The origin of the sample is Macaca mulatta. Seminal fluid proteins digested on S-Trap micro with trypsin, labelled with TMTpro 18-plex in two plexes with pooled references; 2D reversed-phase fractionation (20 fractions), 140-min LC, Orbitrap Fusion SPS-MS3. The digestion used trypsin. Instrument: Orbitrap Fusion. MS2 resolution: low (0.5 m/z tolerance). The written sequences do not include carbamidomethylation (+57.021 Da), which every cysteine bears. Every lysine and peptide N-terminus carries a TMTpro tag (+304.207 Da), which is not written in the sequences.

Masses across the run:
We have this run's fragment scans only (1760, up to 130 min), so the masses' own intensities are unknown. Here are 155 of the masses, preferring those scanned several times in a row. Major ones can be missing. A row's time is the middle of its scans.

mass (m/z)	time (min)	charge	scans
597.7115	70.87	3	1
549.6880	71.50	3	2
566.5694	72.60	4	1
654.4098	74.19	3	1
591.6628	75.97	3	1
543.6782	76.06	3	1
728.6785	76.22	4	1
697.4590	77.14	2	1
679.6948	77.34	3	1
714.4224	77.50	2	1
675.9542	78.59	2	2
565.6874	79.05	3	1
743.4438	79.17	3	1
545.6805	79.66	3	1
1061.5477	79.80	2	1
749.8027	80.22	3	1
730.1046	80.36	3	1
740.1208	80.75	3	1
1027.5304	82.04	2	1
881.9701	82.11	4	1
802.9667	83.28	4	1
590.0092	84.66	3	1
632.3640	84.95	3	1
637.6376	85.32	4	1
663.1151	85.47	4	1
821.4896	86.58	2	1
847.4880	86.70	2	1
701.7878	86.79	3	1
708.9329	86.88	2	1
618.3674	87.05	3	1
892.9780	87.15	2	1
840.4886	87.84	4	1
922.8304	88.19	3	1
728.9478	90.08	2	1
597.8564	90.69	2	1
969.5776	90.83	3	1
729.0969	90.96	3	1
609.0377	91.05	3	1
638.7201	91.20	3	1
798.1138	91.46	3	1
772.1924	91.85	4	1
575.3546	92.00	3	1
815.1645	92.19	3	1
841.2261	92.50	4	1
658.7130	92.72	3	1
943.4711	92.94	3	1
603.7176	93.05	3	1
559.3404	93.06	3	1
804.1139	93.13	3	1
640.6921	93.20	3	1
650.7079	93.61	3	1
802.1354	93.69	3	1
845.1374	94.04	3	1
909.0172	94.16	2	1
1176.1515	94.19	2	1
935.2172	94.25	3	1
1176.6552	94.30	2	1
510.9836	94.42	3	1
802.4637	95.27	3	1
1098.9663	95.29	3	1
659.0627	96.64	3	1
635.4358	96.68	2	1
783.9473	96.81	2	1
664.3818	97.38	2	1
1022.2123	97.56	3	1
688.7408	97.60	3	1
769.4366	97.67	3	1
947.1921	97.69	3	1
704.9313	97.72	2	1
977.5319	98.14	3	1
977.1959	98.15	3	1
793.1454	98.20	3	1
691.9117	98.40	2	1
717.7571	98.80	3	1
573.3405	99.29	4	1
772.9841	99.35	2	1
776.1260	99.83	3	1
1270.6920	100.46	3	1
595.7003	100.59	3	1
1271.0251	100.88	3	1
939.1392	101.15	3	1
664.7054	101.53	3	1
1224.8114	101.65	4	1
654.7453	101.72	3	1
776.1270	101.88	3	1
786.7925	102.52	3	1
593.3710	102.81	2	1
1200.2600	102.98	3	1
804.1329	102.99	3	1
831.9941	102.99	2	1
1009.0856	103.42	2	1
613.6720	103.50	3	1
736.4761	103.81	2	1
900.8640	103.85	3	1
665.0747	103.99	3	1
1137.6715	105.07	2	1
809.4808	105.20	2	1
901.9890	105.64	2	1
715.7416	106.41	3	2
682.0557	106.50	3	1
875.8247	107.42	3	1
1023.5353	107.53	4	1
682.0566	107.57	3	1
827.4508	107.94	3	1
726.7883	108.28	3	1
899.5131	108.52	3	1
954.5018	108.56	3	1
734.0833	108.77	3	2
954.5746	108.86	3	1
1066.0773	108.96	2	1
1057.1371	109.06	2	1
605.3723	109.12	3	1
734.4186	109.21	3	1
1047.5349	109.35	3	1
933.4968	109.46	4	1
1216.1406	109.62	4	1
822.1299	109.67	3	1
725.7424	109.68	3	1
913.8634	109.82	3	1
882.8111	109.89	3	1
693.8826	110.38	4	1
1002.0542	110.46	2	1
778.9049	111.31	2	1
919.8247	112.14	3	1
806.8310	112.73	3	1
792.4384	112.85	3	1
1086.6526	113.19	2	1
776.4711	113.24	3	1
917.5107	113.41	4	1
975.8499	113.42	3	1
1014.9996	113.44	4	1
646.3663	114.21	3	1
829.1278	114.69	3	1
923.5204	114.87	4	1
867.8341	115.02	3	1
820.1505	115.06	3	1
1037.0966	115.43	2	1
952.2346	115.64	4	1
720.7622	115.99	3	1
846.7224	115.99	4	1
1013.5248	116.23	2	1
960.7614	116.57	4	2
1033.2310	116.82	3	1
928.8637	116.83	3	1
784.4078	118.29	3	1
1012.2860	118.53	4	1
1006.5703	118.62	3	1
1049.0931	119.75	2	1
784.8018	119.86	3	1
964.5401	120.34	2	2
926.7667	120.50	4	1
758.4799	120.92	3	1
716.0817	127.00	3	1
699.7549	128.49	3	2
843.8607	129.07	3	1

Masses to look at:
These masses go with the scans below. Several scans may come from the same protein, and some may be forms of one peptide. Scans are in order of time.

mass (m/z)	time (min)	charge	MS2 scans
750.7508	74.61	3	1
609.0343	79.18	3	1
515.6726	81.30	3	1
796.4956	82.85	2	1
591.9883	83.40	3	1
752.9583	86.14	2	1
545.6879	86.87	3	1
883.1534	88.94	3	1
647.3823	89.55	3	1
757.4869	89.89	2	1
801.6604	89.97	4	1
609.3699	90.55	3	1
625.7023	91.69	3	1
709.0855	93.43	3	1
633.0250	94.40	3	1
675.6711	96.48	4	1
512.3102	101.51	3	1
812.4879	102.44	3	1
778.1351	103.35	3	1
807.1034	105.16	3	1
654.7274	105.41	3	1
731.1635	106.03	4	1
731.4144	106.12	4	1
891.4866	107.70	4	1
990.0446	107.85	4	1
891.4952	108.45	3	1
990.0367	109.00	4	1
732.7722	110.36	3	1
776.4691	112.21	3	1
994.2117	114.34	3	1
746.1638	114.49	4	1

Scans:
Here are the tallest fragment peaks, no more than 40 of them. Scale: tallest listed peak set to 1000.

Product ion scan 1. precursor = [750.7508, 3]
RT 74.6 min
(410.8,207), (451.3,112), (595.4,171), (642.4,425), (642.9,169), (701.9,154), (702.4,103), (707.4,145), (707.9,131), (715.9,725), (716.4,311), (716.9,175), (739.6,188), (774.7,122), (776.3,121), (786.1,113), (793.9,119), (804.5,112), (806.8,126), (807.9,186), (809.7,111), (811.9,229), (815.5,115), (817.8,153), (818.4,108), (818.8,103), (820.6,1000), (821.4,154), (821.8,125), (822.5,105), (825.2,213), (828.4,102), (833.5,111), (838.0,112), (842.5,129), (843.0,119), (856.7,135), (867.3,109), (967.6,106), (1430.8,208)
Fragment ions: 410.8: y5++, 451.3: y1+, 595.4: y3+, 642.4: b8++, 715.9: b9++, 820.6: y5+, 821.4: y5+ isotope, 828.4: b11++, 967.6: y6+, 1430.8: b9+
Ranking:
* LHNLNSNWFPQGSK (0.90)
Source protein: Alpha-amylase (AMY2B, H9EX43)

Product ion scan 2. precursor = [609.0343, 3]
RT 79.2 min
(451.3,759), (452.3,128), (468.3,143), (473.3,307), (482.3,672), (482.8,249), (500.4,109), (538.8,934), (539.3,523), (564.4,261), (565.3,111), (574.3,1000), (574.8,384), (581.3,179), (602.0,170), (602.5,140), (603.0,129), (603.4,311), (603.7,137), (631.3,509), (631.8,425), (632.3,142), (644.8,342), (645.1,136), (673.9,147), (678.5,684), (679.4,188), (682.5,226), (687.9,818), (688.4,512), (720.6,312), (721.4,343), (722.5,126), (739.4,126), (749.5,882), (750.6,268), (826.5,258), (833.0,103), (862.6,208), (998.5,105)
Fragment ions: 451.3: y1+, 452.3: y1+ isotope, 482.3: b6++, 500.4: y6++, 538.8: b7++, 564.4: y2+, 565.3: y2+ isotope, 574.3: b8++, 603.4: parent-H2O+++, 631.3: b9++, 673.9: y9++, 678.5: y3+, 679.4: y3+ isotope, 687.9: b10++, 739.4: b4+, 749.5: y4+, 750.6: y4+ isotope, 826.5: b5+, 862.6: y5+
Ranking:
* SSFISHLANIK (0.99)
Source protein: Carbonic anhydrase (CA6, F7GGG0)

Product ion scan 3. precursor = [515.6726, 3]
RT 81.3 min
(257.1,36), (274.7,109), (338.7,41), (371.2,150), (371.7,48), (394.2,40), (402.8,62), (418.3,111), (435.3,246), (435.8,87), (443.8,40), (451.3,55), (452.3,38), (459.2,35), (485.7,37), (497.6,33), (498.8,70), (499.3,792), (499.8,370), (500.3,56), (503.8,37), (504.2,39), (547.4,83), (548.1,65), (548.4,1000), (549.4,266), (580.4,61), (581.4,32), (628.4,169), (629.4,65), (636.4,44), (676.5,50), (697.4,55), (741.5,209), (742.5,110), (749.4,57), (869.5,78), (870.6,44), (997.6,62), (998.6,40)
Fragment ions: 274.7: y2++, 338.7: y3++, 371.2: b4++, 402.8: y4++, 418.3: b1+, 435.3: b5++, 451.3: y1+, 459.2: y5++, 499.3: b6++, 548.1: b7++, 548.4: y2+, 549.4: y2+ isotope, 628.4: b3+, 629.4: b3+ isotope, 676.5: y3+, 741.5: b4+, 742.5: b4+ isotope, 869.5: b5+, 870.6: b5+ isotope, 997.6: b6+, 998.6: b6+ isotope
Ranking:
* IPLLQQPK (0.99)
Source protein: Peptidyl-glycine alpha-amidating monooxygenase isoform a preproprotein (PAM, I0FS58)

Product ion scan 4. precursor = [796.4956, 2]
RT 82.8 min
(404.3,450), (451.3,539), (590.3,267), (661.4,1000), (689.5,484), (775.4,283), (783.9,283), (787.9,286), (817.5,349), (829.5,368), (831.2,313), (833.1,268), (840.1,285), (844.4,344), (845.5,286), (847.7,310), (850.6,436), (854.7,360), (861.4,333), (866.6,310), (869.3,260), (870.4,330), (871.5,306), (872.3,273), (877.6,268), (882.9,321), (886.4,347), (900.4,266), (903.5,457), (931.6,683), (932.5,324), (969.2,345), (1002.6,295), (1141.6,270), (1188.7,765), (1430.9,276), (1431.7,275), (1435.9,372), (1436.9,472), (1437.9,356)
Fragment ions: 404.3: b1+, 451.3: y1+, 590.3: b2+, 661.4: y3+ or a3+, 689.5: b3+, 775.4: y4+, 817.5: b4+, 903.5: y5+, 931.6: b5+, 932.5: b5+ isotope, 1002.6: y6+, 1141.6: b7+, 1188.7: y7+
Ranking:
* VWVQNPLK (0.99)
Source protein: Epididymal protein 3B (EDDM3B, F7G6N7)

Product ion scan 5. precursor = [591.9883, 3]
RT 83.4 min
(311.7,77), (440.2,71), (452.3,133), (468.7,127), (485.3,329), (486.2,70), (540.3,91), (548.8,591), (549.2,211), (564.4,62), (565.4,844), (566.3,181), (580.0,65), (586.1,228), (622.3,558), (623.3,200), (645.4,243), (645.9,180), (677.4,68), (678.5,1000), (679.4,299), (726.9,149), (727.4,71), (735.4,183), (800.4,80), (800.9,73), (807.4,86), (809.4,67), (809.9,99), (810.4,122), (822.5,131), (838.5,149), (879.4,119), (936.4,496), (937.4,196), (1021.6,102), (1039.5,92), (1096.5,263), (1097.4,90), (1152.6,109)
Fragment ions: 311.7: y4++, 440.2: y7++, 452.3: b1+, 468.7: y8++, 485.3: y3+, 486.2: y3+ isotope, 548.8: y9++, 565.4: b2+, 566.3: b2+ isotope, 586.1: parent-H2O+++, 622.3: y4+, 623.3: y4+ isotope, 645.4: b9++, 678.5: b3+, 679.4: b3+ isotope, 726.9: b10++, 735.4: y5+, 800.4: b11++, 822.5: y6+, 838.5: b4+, 879.4: y7+, 936.4: y8+, 937.4: y8+ isotope, 1021.6: b7-H2O+, 1039.5: b7+, 1096.5: y9+, 1097.4: y9+ isotope, 1152.6: b8+
Ranking:
* FLICGGSIHYFR (0.99)
Source protein: Beta-galactosidase (GLB1L3, I0FGL5)

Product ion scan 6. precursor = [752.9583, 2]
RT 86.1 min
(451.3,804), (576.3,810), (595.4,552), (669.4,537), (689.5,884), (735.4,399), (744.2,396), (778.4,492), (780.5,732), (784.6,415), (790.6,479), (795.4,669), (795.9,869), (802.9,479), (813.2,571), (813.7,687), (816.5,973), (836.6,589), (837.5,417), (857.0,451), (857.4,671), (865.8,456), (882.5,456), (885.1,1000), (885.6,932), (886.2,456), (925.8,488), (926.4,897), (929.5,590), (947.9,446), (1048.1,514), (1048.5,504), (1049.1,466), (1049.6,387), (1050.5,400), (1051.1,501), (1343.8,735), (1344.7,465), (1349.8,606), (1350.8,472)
Fragment ions: 451.3: y1+, 576.3: b3+, 669.4: y3+, 689.5: b4+, 744.2: parent-H2O++, 816.5: y4+, 836.6: b5+, 929.5: y5+
Ranking:
* SAIIFSMK (0.95)
Source protein: Glucoside xylosyltransferase 1 (YAF2, A0A5F7ZCK4)

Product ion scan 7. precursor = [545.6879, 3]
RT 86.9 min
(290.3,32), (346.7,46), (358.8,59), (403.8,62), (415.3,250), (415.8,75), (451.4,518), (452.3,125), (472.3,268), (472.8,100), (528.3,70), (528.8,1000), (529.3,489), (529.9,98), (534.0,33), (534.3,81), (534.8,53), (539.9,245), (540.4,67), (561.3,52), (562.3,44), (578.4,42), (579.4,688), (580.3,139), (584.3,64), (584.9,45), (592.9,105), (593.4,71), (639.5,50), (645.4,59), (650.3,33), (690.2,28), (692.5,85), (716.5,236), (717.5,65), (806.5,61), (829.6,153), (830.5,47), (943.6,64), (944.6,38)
Fragment ions: 290.3: y2++, 346.7: y3++, 358.8: b5++, 403.8: y4++, 415.3: b6++, 451.4: y1+, 452.3: y1+ isotope, 472.3: b7++, 528.8: b8++, 539.9: parent-H2O+++, 561.3: y2-H2O+, 579.4: y2+, 580.3: y2+ isotope, 592.9: b9++, 645.4: b4+, 692.5: y3+, 716.5: b5+, 717.5: b5+ isotope, 806.5: y4+, 829.6: b6+, 830.5: b6+ isotope, 943.6: b7+, 944.6: b7+ isotope
Ranking:
* GVLAAINLQK (0.99)
Source protein: Beta-galactosidase (GLB1L3, I0FGL5)

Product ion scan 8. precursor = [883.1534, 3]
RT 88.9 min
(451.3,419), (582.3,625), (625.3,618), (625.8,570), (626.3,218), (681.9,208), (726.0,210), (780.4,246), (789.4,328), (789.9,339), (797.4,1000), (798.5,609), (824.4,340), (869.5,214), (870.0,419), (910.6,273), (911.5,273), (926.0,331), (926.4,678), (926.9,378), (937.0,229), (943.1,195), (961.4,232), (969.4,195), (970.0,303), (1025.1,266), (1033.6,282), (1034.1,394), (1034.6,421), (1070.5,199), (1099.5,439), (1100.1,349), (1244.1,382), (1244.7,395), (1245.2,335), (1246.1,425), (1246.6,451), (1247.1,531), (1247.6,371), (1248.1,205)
Fragment ions: 451.3: y1+, 582.3: y2+, 625.3: b5++, 681.9: b6++, 780.4: y4-NH3+ or b8-H2O++, 789.9: b8++, 797.4: y4+, 798.5: y4+ isotope, 870.0: b9++, 910.6: y5+, 926.4: b10++, 970.0: b11++, 1033.6: b12++, 1070.5: y6+, 1099.5: b13++
Ranking:
* KFSYDLSQCISQMK (0.98)
Source protein: Golgi membrane protein 1 (GOLM1, F7FX41)

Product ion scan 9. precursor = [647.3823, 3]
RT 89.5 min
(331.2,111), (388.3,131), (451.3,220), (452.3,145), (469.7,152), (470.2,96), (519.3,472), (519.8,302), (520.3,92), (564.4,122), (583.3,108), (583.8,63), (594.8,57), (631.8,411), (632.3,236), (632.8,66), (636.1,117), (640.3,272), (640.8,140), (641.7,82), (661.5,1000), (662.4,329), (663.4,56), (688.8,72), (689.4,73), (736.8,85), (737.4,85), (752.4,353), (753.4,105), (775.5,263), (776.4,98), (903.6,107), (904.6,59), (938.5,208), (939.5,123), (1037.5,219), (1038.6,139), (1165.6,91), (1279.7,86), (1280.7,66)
Against scan 4, the neutral mass is about 348.15 Da heavier. Recurring here: that scan's y1+, y4+ and y5+. Shifted by that mass: scan 4's b1+ to 752.4 (b4+ here), b2+ to 938.5 (b5+ here), b3+ to 1037.5 (b6+ here), b4+ to 1165.6 (b7+ here), b5+ to 1279.7 (b8+ here).
Fragment ions: 331.2: y3++, 388.3: y4++, 451.3: y1+, 469.7: b5++, 519.3: b6++, 564.4: y2+, 583.3: b7++, 594.8: y7++, 631.8: b8-H2O++, 640.3: b8++, 661.5: y3+, 662.4: y3+ isotope, 688.8: b9++, 752.4: b4+, 753.4: b4+ isotope, 775.5: y4+, 776.4: y4+ isotope, 903.6: y5+, 904.6: y5+ isotope, 938.5: b5+, 939.5: b5+ isotope, 1037.5: b6+, 1038.6: b6+ isotope, 1165.6: b7+, 1279.7: b8+, 1280.7: b8+ isotope
Ranking:
* NAYVWVQNPLK (0.99)
Source protein: Epididymal protein 3B (EDDM3B, F7G6N7)

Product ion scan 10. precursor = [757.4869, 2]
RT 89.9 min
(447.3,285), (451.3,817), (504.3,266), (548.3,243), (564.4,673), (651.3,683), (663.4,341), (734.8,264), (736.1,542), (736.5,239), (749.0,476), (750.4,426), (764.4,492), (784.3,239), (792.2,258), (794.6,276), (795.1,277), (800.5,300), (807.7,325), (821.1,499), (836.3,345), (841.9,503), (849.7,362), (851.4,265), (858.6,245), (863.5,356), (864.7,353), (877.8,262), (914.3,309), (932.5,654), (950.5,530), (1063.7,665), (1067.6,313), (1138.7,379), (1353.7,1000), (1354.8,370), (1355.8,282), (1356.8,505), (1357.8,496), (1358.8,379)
Fragment ions: 447.3: b2+, 451.3: y1+, 504.3: b3+, 564.4: y2+, 651.3: b4+, 663.4: y3+, 736.5: a5+, 750.4: y4+, 764.4: b5+, 851.4: b6+, 863.5: y5+, 932.5: b7-H2O+, 950.5: b7+, 1063.7: b8+, 1067.6: y7+, 1138.7: y8+
Ranking:
* AAGFISVLK (0.99)
Source protein: Solute carrier family 2, facilitated glucose transporter member 5 (SLC2A5, A0A1D5QWB5)

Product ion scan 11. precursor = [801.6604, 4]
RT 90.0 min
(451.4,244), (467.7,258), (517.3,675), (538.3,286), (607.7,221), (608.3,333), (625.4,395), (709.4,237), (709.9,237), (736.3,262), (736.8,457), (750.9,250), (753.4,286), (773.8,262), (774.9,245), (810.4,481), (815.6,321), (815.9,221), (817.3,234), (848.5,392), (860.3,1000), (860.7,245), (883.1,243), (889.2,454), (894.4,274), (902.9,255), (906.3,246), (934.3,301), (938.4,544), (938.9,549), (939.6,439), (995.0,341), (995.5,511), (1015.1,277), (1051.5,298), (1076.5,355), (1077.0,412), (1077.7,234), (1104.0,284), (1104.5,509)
Fragment ions: 451.4: y1+, 538.3: y2+, 607.7: b9++, 608.3: b3+, 625.4: y3+, 709.4: y10++, 753.4: y5+, 810.4: y6+, 860.3: b21+++, 894.4: y13-NH3++ or y13-H2O++, 902.9: y13++, 938.9: y14++, 995.0: y15++, 1051.5: b8+, 1077.0: y16++, 1104.5: b17++
Ranking:
* MTAADGTVYIAQQMHFHWGGASSK with an M+1 precursor (0.95)
Source protein: Carbonic anhydrase (CA6, F7GGG0)

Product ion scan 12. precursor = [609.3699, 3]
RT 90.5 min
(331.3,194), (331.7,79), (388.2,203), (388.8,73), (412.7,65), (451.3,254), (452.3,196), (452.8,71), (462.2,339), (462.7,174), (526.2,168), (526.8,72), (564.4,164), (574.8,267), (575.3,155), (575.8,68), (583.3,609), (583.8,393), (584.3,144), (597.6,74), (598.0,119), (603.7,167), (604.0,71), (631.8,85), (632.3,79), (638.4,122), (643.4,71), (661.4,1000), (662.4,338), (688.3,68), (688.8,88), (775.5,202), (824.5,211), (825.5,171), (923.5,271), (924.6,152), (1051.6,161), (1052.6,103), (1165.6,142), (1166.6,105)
Relative to scan 9, this peptide measures about 114.04 Da lighter. Recurring here: scan 9's y1+, y2+, y3+, y3++, y4+ and y4++. Shifted by that mass, divided by the ion's charge: that scan's b4+ to 638.4 (b3+ here), b5+ to 824.5 (b4+ here), b5++ to 412.7 (b4++ here), b6+ to 923.5 (b5+ here), b6++ to 462.2 (b5++ here).
Fragment ions: 331.3: y3++, 388.2: y4++, 412.7: b4++, 451.3: y1+, 462.2: b5++, 526.2: b6++, 564.4: y2+, 574.8: b7-H2O++ or b7-NH3++, 583.3: b7++, 603.7: parent-H2O+++, 631.8: b8++, 638.4: b3+, 643.4: y3-H2O+, 661.4: y3+, 662.4: y3+ isotope, 688.8: b9++, 775.5: y4+, 824.5: b4+, 923.5: b5+, 924.6: b5+ isotope, 1051.6: b6+, 1052.6: b6+ isotope, 1165.6: b7+, 1166.6: b7+ isotope
Ranking:
* AYVWVQNPLK (0.99)
Source protein: Epididymal protein 3B (EDDM3B, F7G6N7)

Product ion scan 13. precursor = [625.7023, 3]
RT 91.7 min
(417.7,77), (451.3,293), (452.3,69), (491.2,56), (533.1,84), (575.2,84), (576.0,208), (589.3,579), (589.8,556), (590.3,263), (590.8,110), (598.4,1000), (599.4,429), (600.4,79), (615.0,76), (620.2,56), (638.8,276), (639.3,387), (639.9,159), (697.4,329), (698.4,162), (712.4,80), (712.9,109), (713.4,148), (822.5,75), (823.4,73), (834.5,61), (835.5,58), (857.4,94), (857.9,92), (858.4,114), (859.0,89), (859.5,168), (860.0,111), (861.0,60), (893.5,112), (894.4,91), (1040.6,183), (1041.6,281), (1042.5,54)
Fragment ions: no assignments
Ranking: no peptide assigned

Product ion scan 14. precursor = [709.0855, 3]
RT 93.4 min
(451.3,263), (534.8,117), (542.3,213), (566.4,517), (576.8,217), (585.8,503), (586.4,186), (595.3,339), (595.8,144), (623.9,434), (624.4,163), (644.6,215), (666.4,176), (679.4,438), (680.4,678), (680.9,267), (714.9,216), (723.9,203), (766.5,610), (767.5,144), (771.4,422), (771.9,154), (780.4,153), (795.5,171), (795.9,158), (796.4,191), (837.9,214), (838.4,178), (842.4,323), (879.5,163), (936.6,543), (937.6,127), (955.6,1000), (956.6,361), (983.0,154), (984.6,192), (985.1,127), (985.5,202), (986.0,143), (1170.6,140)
Fragment ions: 451.3: y1+, 566.4: y2+, 576.8: y8-H2O++, 585.8: y8++, 595.3: b7++, 623.9: b8++, 679.4: y3+ or b3+, 680.4: b9++, 714.9: b10-H2O++ or y10-H2O++, 723.9: b10++ or y10++, 766.5: y4+, 767.5: y4+ isotope, 771.4: b11-H2O++, 780.4: b11++, 837.9: b12++, 842.4: b4+, 879.5: y5+, 936.6: y6+, 955.6: b5+, 956.6: b5+ isotope, 1170.6: y8+
Ranking:
* NLFYLPHGLSIDK (0.99)
Source protein: Peptidyl-glycine alpha-amidating monooxygenase isoform a preproprotein (PAM, I0FS58)

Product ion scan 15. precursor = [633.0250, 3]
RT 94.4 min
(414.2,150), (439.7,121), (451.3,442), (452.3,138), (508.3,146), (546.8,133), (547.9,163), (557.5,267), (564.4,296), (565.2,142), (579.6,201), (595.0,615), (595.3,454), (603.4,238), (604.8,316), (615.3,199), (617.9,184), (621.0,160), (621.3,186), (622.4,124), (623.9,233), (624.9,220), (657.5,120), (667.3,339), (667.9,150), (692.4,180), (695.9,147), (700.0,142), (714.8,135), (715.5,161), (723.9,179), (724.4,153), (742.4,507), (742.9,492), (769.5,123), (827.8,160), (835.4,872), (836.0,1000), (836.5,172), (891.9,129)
Fragment ions: 451.3: y1+, 452.3: y1+ isotope, 564.4: y2+, 595.3: b9++, 623.9: b10++, 667.3: b11++ or y11++
Ranking:
* EMPGVWGAGGSLK (0.50)
* anything else (0.50)
Source protein: CDKN1A interacting zinc finger protein 1 (CIZ1, F6S4D7), if the peptide is right

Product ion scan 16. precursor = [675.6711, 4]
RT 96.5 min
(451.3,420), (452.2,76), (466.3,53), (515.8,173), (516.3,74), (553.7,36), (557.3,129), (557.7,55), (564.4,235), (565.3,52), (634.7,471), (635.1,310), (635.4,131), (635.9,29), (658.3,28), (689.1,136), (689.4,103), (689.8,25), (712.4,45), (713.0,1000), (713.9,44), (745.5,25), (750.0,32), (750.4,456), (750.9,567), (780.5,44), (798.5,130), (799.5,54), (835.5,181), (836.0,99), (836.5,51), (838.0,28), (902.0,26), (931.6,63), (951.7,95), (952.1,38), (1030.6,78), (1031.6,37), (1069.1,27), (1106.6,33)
Fragment ions: 451.3: y1+, 452.2: y1+ isotope, 515.8: b7++, 557.3: y9+++, 564.4: y2+, 565.3: y2+ isotope, 635.4: y3+, 745.5: b4+, 798.5: y4+, 799.5: y4+ isotope, 835.5: y9++, 838.0: b10++, 902.0: b11++, 931.6: b6+, 951.7: b12++, 1030.6: b7+, 1031.6: b7+ isotope
Ranking:
* ILTLGEVPKDQVYALK (0.99)
Source protein: Exportin 7 (XPO7, F6RT93)

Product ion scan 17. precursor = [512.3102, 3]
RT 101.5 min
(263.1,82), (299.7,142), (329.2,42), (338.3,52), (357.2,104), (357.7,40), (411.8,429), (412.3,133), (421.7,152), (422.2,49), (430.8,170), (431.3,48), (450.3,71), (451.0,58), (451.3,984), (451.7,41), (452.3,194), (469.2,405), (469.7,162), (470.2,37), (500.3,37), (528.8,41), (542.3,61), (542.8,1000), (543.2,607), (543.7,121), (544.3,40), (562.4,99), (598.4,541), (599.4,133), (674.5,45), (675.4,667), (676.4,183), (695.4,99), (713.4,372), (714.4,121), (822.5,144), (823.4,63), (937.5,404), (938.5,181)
Fragment ions: 299.7: y2++, 329.2: b4-H2O++, 338.3: b4++, 357.2: y3++, 411.8: b5++, 421.7: y4-H2O++, 430.8: y4++, 451.3: y1+, 469.2: b6++, 542.8: b7++, 562.4: b3+, 598.4: y2+, 599.4: y2+ isotope, 675.4: b4+, 676.4: b4+ isotope, 695.4: y3-H2O+, 713.4: y3+, 714.4: y3+ isotope, 822.5: b5+, 823.4: b5+ isotope, 937.5: b6+, 938.5: b6+ isotope
Ranking:
* VASLFDFK (0.99)
Source protein: Ectonucleoside triphosphate diphosphohydrolase 3 (ENTPD3, A0A5F7ZPG7)

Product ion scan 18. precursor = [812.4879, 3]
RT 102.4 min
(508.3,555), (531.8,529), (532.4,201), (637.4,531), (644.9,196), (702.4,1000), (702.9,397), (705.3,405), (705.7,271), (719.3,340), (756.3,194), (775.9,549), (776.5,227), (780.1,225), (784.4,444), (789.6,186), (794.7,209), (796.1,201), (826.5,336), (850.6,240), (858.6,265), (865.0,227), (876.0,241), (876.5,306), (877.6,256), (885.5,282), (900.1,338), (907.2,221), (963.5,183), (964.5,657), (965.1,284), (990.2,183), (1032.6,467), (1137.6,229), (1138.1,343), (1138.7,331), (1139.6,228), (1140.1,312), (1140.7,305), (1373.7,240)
Fragment ions: 508.3: y2+, 531.8: b4++, 637.4: y3+, 644.9: b6++, 702.4: b7++, 775.9: b8++, 784.4: y4+, 826.5: b9++, 850.6: b2+, 885.5: y5+, 900.1: b10++, 964.5: b11++, 1032.6: y6+, 1373.7: y9+
Ranking:
* LKPDLLDFTFEGK (0.99)
Source protein: Aminopeptidase (NPEPPS, H9ZFL2)

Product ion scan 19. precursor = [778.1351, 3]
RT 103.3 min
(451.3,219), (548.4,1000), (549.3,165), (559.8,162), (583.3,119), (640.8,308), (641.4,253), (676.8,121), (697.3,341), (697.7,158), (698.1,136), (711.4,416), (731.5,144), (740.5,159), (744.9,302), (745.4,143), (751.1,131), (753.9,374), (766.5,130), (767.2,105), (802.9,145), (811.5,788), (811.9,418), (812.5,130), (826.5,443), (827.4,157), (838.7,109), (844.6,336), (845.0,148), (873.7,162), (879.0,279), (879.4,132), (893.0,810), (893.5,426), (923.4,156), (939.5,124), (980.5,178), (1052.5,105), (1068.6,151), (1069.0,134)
Fragment ions: 451.3: y1+, 548.4: y2+, 549.3: y2+ isotope, 583.3: b8++, 640.8: b9++, 697.3: b10++, 711.4: y3+, 731.5: b4+, 744.9: y10++, 753.9: b11++, 811.5: b12++, 826.5: y4+, 827.4: y4+ isotope, 844.6: b5+, 845.0: y12++, 893.0: b13++, 939.5: y5+, 1052.5: y6+
Ranking:
* LLLSIPHSDLLDYPK (0.99)
Source protein: Exportin 7 (XPO7, F6RT93)

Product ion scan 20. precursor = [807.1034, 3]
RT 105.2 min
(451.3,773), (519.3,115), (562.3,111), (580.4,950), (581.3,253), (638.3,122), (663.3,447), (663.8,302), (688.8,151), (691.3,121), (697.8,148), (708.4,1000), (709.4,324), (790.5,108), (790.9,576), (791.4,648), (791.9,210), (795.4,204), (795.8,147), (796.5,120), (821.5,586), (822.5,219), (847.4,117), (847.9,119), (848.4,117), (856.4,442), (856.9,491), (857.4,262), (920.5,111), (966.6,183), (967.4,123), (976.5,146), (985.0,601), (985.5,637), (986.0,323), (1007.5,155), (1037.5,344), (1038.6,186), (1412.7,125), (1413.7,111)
Fragment ions: 451.3: y1+, 519.3: b7++, 562.3: y2-H2O+, 580.4: y2+, 581.3: y2+ isotope, 638.3: b2+, 663.3: b10++, 691.3: y3-NH3+, 697.8: b11-H2O++, 708.4: y3+, 709.4: y3+ isotope, 790.9: b12-H2O++, 821.5: y4+, 822.5: y4+ isotope, 847.4: b13-H2O++, 848.4: y13++, 856.9: b13++, 920.5: b14++, 966.6: b6+, 967.4: b6+ isotope, 976.5: b15-H2O++ or b15-NH3++, 985.5: b15++, 1007.5: y5+, 1037.5: b7+, 1038.6: b7+ isotope, 1412.7: b11+, 1413.7: b11+ isotope
Ranking:
* WFSAGLASNSSWLQEK (0.99)
Source protein: Prostaglandin-H2 D-isomerase (PTGDS, F7EEW0)

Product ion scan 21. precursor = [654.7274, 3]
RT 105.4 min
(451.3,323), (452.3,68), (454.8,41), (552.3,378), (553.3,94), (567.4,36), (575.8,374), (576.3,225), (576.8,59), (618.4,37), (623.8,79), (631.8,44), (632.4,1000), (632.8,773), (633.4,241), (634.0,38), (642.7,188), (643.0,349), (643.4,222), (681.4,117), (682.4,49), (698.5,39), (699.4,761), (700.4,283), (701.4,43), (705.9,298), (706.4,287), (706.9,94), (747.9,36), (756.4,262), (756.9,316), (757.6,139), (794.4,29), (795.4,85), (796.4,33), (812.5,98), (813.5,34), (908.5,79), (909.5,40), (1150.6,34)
Fragment ions: 451.3: y1+, 452.3: y1+ isotope, 454.8: b5++, 552.3: y2+, 575.8: b7++, 632.4: b8++, 681.4: y3-H2O+, 699.4: y3+, 700.4: y3+ isotope, 706.4: b9++, 756.9: b10++, 794.4: y4-H2O+, 795.4: b4+, 796.4: b4+ isotope, 812.5: y4+, 813.5: y4+ isotope, 908.5: b5+, 909.5: b5+ isotope, 1150.6: b7+
Ranking:
* TFIEINQIFTK (0.99)
Source protein: Solute carrier family 2, facilitated glucose transporter member 5 (SLC2A5, A0A1D5QWB5)

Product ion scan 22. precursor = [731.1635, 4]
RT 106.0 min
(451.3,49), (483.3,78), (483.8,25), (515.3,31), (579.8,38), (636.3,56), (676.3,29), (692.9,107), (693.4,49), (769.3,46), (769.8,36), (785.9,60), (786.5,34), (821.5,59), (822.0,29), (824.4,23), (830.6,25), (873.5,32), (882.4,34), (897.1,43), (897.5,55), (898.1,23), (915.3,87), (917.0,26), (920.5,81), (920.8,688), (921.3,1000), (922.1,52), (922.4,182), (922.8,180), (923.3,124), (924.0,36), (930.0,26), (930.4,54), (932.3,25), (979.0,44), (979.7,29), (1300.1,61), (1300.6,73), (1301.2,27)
Fragment ions: 451.3: y1+, 483.3: y5++, 579.8: b4++, 676.3: y8++, 692.9: b6++, 769.3: y9++, 785.9: b7++, 821.5: b8++, 979.0: b10++
Ranking:
* KYEELLWAWEGWRDK (0.90)
Source protein: Angiotensin-converting enzyme (ACE, A0A1D5R9B8)

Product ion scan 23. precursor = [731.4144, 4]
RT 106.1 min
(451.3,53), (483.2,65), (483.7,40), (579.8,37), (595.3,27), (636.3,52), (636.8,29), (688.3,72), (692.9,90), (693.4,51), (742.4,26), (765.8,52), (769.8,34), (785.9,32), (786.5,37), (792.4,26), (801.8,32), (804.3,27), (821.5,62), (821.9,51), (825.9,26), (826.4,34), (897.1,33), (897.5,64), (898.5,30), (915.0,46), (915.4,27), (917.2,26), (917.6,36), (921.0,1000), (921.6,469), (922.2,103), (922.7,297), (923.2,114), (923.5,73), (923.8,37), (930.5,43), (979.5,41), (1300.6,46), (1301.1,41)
Fragment ions: 451.3: y1+, 483.2: y5++, 579.8: b4++, 692.9: b6++, 785.9: b7++, 821.5: b8++, 825.9: y10++
Ranking:
* KYEELLWAWEGWRDK with an M+1 precursor (0.90)
Source protein: Angiotensin-converting enzyme (ACE, A0A1D5R9B8)

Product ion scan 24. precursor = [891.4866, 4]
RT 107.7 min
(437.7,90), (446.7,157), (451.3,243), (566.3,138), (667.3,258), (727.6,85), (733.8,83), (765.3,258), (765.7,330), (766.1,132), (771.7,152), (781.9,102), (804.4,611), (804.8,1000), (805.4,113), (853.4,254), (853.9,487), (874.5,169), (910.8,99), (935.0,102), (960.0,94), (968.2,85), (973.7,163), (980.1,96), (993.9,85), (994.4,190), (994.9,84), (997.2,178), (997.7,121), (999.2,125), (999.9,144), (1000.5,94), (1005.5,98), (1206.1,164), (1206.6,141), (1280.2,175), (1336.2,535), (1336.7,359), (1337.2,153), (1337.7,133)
Fragment ions: 446.7: y5++, 451.3: y1+, 566.3: y2+, 667.3: y3+, 781.9: b8++, 874.5: y5-H2O+, 935.0: b11++, 999.2: b12++, 1005.5: y6+, 1206.1: b16++, 1336.2: b18++
Ranking:
* FTAFCKAQGFTEDSIVFLPQTDK (0.99)
Source protein: Prostaglandin-H2 D-isomerase (PTGDS, F7EEW0)

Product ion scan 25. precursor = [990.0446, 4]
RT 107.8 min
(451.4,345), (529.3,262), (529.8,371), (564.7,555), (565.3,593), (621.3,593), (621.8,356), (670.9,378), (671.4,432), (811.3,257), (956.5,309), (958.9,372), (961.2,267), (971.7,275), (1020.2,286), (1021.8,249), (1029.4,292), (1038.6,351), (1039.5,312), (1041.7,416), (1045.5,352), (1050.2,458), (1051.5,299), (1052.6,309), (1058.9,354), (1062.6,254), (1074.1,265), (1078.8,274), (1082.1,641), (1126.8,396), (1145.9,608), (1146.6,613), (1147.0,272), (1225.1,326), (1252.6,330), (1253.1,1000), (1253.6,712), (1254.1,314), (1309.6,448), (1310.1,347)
Fragment ions: 451.4: y1+, 529.3: b7++, 811.3: y5+, 1020.2: b18++, 1045.5: y7+, 1146.6: y18++, 1253.1: y21++, 1309.6: y22++ or b23-H2O++
Ranking:
* YQGYIGAALVLGGVDVTGPHLYSIYPHGSTDK (0.60)
* anything else (0.40)
Source protein: Proteasome subunit beta (PSMB7, F7E9M5), if the peptide is right

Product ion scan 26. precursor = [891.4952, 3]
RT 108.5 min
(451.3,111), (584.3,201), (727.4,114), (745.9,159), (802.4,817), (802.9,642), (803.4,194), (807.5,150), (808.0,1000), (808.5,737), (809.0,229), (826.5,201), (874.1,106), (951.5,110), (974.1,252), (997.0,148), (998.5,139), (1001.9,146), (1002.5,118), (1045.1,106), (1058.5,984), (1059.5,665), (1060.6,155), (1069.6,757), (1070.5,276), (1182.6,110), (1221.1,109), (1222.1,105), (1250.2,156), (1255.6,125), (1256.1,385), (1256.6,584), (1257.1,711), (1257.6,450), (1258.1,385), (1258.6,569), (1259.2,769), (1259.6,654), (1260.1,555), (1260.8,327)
Fragment ions: 451.3: a2+, 584.3: y4+, 727.4: b4+, 745.9: y9++, 802.4: y10++, 808.0: b9++, 826.5: b5+, 1045.1: b13++, 1058.5: y8+, 1059.5: y8+ isotope, 1069.6: b7+, 1070.5: b7+ isotope, 1182.6: b8+
Ranking:
* SSFTVQDLKPFTEYVFR (0.90)
Source protein: Interleukin-6 receptor subunit beta (IL6ST, F7FXB6)

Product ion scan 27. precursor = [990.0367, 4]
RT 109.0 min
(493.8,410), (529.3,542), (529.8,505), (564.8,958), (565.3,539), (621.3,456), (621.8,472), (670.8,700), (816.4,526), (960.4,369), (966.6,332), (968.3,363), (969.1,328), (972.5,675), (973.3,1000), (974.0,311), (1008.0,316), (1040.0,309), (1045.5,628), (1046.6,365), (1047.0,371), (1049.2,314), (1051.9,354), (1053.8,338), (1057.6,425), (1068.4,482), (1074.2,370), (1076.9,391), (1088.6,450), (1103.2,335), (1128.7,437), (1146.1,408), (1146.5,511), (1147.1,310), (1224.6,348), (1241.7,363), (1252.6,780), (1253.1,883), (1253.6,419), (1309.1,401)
Fragment ions: 816.4: b4+, 1045.5: y7+, 1046.6: y7+ isotope, 1057.6: b7+, 1088.6: y17++, 1128.7: b8+, 1146.5: y18++, 1224.6: y20++ or b9-NH3+, 1241.7: b9+, 1253.1: y21++, 1309.1: y22++
Ranking:
* YQGYIGAALVLGGVDVTGPHLYSIYPHGSTDK (0.90)
Source protein: Proteasome subunit beta (PSMB7, F7E9M5)

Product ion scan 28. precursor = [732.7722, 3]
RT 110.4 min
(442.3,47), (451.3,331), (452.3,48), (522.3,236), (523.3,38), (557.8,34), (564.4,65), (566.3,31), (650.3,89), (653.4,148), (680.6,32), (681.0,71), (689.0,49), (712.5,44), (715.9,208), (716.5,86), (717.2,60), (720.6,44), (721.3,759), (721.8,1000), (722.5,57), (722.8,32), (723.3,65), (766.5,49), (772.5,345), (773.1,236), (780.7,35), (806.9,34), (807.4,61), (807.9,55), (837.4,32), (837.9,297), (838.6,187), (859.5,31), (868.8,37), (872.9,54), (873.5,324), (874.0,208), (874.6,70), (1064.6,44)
Fragment ions: 451.3: y1+, 452.3: y1+ isotope, 522.3: y2+, 523.3: y2+ isotope, 566.3: b8++, 650.3: b10-H2O++, 653.4: y3+, 715.9: b11++, 766.5: y4+, 772.5: b12++, 837.9: b13++, 873.5: b14++
Ranking:
* LGSVNENLSVLLMAK (0.90)
Source protein: Mitochondrial enolase superfamily member 1 (ENOSF1, F6ZR44)

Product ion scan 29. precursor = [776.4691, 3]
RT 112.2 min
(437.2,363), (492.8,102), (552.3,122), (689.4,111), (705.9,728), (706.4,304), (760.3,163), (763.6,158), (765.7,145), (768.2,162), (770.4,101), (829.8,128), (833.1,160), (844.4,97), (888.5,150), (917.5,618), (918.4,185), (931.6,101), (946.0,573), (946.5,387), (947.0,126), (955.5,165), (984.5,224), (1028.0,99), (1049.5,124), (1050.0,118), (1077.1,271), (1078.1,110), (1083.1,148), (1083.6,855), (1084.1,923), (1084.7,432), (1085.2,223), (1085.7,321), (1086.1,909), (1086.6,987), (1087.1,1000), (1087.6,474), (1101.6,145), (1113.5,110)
Fragment ions: 437.2: y3+, 492.8: y5++, 552.3: y4+, 689.4: b4+, 705.9: y9++, 763.6: y10++, 888.5: b11++, 917.5: b6+, 918.4: b6+ isotope, 946.0: b12++, 955.5: y14++, 984.5: y5+, 1028.0: b13++, 1077.1: b14++, 1101.6: b8+, 1113.5: y6+
Ranking:
* LTGLLDLALEKDYVR (0.99)
Source protein: Alpha-amylase (AMY2B, H9EX43)

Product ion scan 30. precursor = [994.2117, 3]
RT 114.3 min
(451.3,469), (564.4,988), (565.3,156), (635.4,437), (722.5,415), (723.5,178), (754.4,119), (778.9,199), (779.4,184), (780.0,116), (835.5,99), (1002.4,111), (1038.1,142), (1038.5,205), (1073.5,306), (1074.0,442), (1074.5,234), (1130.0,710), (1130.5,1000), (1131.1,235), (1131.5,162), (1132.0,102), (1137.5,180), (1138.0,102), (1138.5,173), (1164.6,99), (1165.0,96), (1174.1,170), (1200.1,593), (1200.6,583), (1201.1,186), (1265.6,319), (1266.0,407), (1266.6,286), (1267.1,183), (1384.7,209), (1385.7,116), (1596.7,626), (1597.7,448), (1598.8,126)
Fragment ions: 451.3: y1+, 564.4: y2+, 565.3: y2+ isotope, 635.4: y3+, 722.5: y4+, 723.5: y4+ isotope, 754.4: b12-H2O++, 835.5: y5+, 1002.4: b16++, 1038.1: b17++, 1074.0: b18++, 1130.5: b19++, 1164.6: b20-H2O++, 1174.1: b20++, 1200.1: b21-H2O++, 1266.0: b22++, 1384.7: y10+, 1385.7: y10+ isotope, 1596.7: b13+, 1597.7: b13+ isotope
Ranking:
* IGVVGGCQEYTGAPYFAAISALK (0.90)
Source protein: ATP-dependent (S)-NAD(P)H-hydrate dehydratase (NAXD, F7E727)

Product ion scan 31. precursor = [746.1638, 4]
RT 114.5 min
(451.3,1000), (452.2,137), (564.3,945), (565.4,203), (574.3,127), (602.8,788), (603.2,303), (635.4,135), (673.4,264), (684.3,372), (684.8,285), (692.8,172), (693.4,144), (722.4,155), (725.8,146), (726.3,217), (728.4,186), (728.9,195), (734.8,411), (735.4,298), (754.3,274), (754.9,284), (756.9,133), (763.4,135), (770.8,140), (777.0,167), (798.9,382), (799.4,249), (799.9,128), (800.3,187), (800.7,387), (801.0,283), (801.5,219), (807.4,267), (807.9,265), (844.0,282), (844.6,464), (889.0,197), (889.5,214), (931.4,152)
Fragment ions: 451.3: y1+, 452.2: y1+ isotope, 564.3: y2+, 565.4: y2+ isotope, 574.3: b3+, 635.4: y3+, 673.4: b4+, 722.4: y4+, 728.4: y11++, 734.8: b11++, 756.9: y12++, 763.4: b12++, 798.9: b13++, 807.4: y13++, 889.0: y14++
Ranking:
* IGVVGGCQEYTGAPYFAAISALK with an M+1 precursor (0.99)
Source protein: ATP-dependent (S)-NAD(P)H-hydrate dehydratase (NAXD, F7E727)

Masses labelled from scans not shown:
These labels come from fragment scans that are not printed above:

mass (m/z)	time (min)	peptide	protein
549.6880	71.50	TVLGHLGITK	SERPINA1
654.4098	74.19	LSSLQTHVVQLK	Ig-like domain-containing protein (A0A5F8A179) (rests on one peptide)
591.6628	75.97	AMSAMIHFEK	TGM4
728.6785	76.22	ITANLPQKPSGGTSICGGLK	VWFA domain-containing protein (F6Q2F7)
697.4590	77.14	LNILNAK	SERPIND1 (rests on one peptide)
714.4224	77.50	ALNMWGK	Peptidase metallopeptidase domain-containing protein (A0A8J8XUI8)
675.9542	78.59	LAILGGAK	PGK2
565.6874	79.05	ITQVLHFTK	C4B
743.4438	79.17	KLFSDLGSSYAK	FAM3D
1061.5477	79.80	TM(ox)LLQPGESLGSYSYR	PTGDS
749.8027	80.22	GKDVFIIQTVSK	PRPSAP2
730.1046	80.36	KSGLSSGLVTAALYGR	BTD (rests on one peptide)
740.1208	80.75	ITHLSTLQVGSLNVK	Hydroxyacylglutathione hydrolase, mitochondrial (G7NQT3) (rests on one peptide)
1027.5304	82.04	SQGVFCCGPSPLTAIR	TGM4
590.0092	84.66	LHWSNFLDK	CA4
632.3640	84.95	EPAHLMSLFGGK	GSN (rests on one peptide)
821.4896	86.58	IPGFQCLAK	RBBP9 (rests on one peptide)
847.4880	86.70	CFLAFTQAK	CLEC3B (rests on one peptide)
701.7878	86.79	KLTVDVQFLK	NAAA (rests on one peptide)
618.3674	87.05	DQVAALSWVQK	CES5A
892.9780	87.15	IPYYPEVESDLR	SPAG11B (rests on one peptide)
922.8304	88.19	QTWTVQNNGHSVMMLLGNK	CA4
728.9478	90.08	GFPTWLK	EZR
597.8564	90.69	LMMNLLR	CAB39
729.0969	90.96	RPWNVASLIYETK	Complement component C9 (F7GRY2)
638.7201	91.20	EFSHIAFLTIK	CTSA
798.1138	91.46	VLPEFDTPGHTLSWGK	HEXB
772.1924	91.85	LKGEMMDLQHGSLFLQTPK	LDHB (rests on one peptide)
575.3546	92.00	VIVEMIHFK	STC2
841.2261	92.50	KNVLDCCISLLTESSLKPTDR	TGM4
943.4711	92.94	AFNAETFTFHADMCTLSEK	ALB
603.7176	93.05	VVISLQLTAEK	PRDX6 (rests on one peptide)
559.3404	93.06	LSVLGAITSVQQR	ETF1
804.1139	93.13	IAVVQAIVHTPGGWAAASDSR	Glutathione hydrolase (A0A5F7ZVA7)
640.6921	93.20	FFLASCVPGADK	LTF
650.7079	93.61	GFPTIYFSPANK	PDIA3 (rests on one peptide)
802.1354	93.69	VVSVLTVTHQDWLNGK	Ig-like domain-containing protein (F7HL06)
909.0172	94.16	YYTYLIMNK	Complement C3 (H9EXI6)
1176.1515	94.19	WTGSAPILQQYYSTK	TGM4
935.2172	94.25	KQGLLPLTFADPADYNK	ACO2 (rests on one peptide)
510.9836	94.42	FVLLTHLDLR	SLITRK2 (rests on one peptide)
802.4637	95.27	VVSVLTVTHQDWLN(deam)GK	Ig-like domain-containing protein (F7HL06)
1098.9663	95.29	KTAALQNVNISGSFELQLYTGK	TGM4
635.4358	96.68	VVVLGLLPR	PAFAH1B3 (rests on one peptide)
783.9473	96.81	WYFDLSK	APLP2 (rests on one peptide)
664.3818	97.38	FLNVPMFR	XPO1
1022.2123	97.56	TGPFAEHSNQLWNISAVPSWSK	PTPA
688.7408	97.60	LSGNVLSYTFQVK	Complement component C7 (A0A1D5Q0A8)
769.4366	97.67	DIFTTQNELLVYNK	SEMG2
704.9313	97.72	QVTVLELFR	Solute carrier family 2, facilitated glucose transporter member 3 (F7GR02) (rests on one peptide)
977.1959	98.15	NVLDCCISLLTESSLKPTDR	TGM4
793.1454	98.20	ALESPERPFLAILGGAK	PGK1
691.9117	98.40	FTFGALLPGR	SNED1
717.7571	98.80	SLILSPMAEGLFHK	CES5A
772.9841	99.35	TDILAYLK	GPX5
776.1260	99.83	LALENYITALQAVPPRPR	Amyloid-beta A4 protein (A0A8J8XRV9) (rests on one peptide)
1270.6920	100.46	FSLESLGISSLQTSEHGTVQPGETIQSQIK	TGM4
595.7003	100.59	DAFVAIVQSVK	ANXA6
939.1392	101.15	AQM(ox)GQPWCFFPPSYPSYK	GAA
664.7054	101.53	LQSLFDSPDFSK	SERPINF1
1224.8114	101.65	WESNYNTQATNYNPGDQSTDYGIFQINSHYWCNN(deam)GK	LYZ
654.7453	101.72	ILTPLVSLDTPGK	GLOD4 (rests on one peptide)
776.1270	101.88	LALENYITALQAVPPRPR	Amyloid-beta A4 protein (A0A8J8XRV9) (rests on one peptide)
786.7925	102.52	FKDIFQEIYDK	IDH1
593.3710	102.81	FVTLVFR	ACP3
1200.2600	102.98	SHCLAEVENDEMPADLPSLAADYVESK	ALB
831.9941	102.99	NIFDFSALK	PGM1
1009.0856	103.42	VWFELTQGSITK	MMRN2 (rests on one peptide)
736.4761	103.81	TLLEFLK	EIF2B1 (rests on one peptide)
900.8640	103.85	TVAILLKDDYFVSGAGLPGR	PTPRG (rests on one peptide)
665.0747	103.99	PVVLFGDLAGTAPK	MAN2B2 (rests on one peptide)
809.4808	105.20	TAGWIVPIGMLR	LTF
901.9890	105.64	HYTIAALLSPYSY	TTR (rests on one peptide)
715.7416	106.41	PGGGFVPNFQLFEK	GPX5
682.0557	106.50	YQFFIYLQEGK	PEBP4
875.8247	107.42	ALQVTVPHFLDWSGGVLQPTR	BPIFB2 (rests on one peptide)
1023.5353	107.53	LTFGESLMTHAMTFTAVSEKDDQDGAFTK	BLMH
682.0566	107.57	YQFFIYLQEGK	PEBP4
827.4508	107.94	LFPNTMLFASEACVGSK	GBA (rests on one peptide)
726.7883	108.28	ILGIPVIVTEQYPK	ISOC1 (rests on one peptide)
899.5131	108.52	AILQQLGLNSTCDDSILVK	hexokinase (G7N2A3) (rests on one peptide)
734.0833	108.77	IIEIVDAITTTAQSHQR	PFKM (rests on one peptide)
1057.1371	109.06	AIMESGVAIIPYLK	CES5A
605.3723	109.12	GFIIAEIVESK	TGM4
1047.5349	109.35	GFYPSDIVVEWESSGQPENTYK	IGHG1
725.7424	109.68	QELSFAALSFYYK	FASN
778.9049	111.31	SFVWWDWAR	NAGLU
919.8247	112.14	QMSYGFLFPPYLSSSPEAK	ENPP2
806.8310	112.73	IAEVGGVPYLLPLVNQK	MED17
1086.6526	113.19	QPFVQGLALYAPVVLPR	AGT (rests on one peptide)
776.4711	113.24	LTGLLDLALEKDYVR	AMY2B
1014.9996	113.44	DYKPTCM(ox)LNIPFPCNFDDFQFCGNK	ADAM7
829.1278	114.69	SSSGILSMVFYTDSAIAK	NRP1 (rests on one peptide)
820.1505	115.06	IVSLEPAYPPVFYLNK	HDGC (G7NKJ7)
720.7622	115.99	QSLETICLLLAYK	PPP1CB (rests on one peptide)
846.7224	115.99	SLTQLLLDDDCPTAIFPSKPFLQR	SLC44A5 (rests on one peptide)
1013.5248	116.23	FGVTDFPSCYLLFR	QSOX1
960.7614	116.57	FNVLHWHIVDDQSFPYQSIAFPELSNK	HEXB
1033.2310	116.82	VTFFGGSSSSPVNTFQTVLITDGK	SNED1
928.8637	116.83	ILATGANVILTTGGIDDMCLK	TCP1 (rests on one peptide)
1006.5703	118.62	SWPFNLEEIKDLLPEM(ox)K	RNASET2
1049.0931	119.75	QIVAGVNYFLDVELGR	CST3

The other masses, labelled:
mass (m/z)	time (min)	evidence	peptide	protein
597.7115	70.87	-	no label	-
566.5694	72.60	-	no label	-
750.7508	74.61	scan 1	LHNLNSNWFPQGSK	AMY2B
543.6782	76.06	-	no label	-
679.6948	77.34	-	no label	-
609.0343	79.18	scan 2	SSFISHLANIK	CA6
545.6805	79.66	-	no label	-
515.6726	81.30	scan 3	IPLLQQPK	PAM
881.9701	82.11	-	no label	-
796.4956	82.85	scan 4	VWVQNPLK	EDDM3B
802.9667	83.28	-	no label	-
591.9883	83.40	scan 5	FLICGGSIHYFR	GLB1L3
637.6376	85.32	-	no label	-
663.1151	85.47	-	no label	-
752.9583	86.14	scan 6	SAIIFSMK	YAF2
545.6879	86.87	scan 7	GVLAAINLQK	GLB1L3
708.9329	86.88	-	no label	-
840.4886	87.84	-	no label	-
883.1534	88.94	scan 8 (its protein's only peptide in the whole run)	KFSYDLSQCISQMK	GOLM1 (rests on one peptide)
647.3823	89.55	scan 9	NAYVWVQNPLK	EDDM3B
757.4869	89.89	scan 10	AAGFISVLK	SLC2A5
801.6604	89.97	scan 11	MTAADGTVYIAQQMHFHWGGASSK with an M+1 precursor	CA6
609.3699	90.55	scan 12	AYVWVQNPLK	EDDM3B
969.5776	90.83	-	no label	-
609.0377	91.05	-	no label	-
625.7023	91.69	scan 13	no label	-
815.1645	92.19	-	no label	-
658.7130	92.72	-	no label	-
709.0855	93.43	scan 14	NLFYLPHGLSIDK	PAM
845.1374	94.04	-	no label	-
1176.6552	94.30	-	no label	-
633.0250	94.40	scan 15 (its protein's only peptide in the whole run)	EMPGVWGAGGSLK (uncertain)	CIZ1, if the peptide is right (rests on one peptide)
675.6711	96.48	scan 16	ILTLGEVPKDQVYALK	XPO7
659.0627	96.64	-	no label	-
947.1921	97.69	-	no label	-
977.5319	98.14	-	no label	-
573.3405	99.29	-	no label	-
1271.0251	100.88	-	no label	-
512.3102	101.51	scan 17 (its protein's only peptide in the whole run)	VASLFDFK	ENTPD3 (rests on one peptide)
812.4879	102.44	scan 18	LKPDLLDFTFEGK	NPEPPS
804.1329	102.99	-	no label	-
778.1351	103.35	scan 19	LLLSIPHSDLLDYPK	XPO7
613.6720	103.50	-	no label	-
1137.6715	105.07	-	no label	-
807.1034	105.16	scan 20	WFSAGLASNSSWLQEK	PTGDS
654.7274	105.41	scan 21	TFIEINQIFTK	SLC2A5
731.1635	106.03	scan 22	KYEELLWAWEGWRDK	ACE
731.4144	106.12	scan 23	KYEELLWAWEGWRDK with an M+1 precursor	ACE
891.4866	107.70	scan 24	FTAFCKAQGFTEDSIVFLPQTDK	PTGDS
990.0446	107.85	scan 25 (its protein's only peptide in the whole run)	YQGYIGAALVLGGVDVTGPHLYSIYPHGSTDK (uncertain)	PSMB7, if the peptide is right (rests on one peptide)
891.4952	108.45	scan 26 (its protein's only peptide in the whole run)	SSFTVQDLKPFTEYVFR	IL6ST (rests on one peptide)
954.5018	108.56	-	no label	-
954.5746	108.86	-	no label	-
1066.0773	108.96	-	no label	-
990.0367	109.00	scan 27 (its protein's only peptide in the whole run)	YQGYIGAALVLGGVDVTGPHLYSIYPHGSTDK	PSMB7 (rests on one peptide)
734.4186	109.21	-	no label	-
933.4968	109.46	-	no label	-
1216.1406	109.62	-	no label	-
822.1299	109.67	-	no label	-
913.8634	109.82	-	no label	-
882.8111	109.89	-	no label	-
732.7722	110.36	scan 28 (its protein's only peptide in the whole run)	LGSVNENLSVLLMAK	ENOSF1 (rests on one peptide)
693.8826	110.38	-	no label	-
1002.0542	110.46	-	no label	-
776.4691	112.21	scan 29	LTGLLDLALEKDYVR	AMY2B
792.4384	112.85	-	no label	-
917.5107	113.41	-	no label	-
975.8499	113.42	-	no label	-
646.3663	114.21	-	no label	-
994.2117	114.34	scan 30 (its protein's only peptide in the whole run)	IGVVGGCQEYTGAPYFAAISALK	NAXD (rests on one peptide)
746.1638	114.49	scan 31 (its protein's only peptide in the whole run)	IGVVGGCQEYTGAPYFAAISALK with an M+1 precursor	NAXD (rests on one peptide)
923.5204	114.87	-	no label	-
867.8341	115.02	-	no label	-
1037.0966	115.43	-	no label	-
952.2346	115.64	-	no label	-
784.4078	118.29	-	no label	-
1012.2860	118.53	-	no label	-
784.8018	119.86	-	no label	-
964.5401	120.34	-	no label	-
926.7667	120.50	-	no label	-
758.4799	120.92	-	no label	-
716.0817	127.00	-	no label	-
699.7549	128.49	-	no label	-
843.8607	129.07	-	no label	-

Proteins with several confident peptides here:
- Scans 1 and 29: 2 peptides of Alpha-amylase (AMY2B, H9EX43). These scans cover residues 177-191 and 229-242 of its 511 residues.
- Scans 2 and 11: 2 peptides of Carbonic anhydrase (CA6, F7GGG0). These scans cover residues 101-124 and 182-192 of its 336 residues.
- Scans 3 and 14: 2 peptides of Peptidyl-glycine alpha-amidating monooxygenase isoform a preproprotein (PAM, I0FS58). These scans cover residues 372-379 and 577-589 of its 976 residues.
- Scans 4, 9 and 12: 3 peptides of Epididymal protein 3B (EDDM3B, F7G6N7). These scans cover residues 91-101 of its 147 residues.
- Scans 5 and 7: 2 peptides of Beta-galactosidase (GLB1L3, I0FGL5). These scans cover residues 87-98 and 270-279 of its 653 residues.
- Scans 10 and 21: 2 peptides of Solute carrier family 2, facilitated glucose transporter member 5 (SLC2A5, A0A1D5QWB5). These scans cover residues 260-268 and 468-478 of its 502 residues.
- Scans 16 and 19: 2 peptides of Exportin 7 (XPO7, F6RT93). These scans cover residues 813-828 and 871-885 of its 1158 residues.
- Scans 20 and 24: 2 peptides of Prostaglandin-H2 D-isomerase (PTGDS, F7EEW0). These scans cover residues 43-58 and 163-185 of its 190 residues.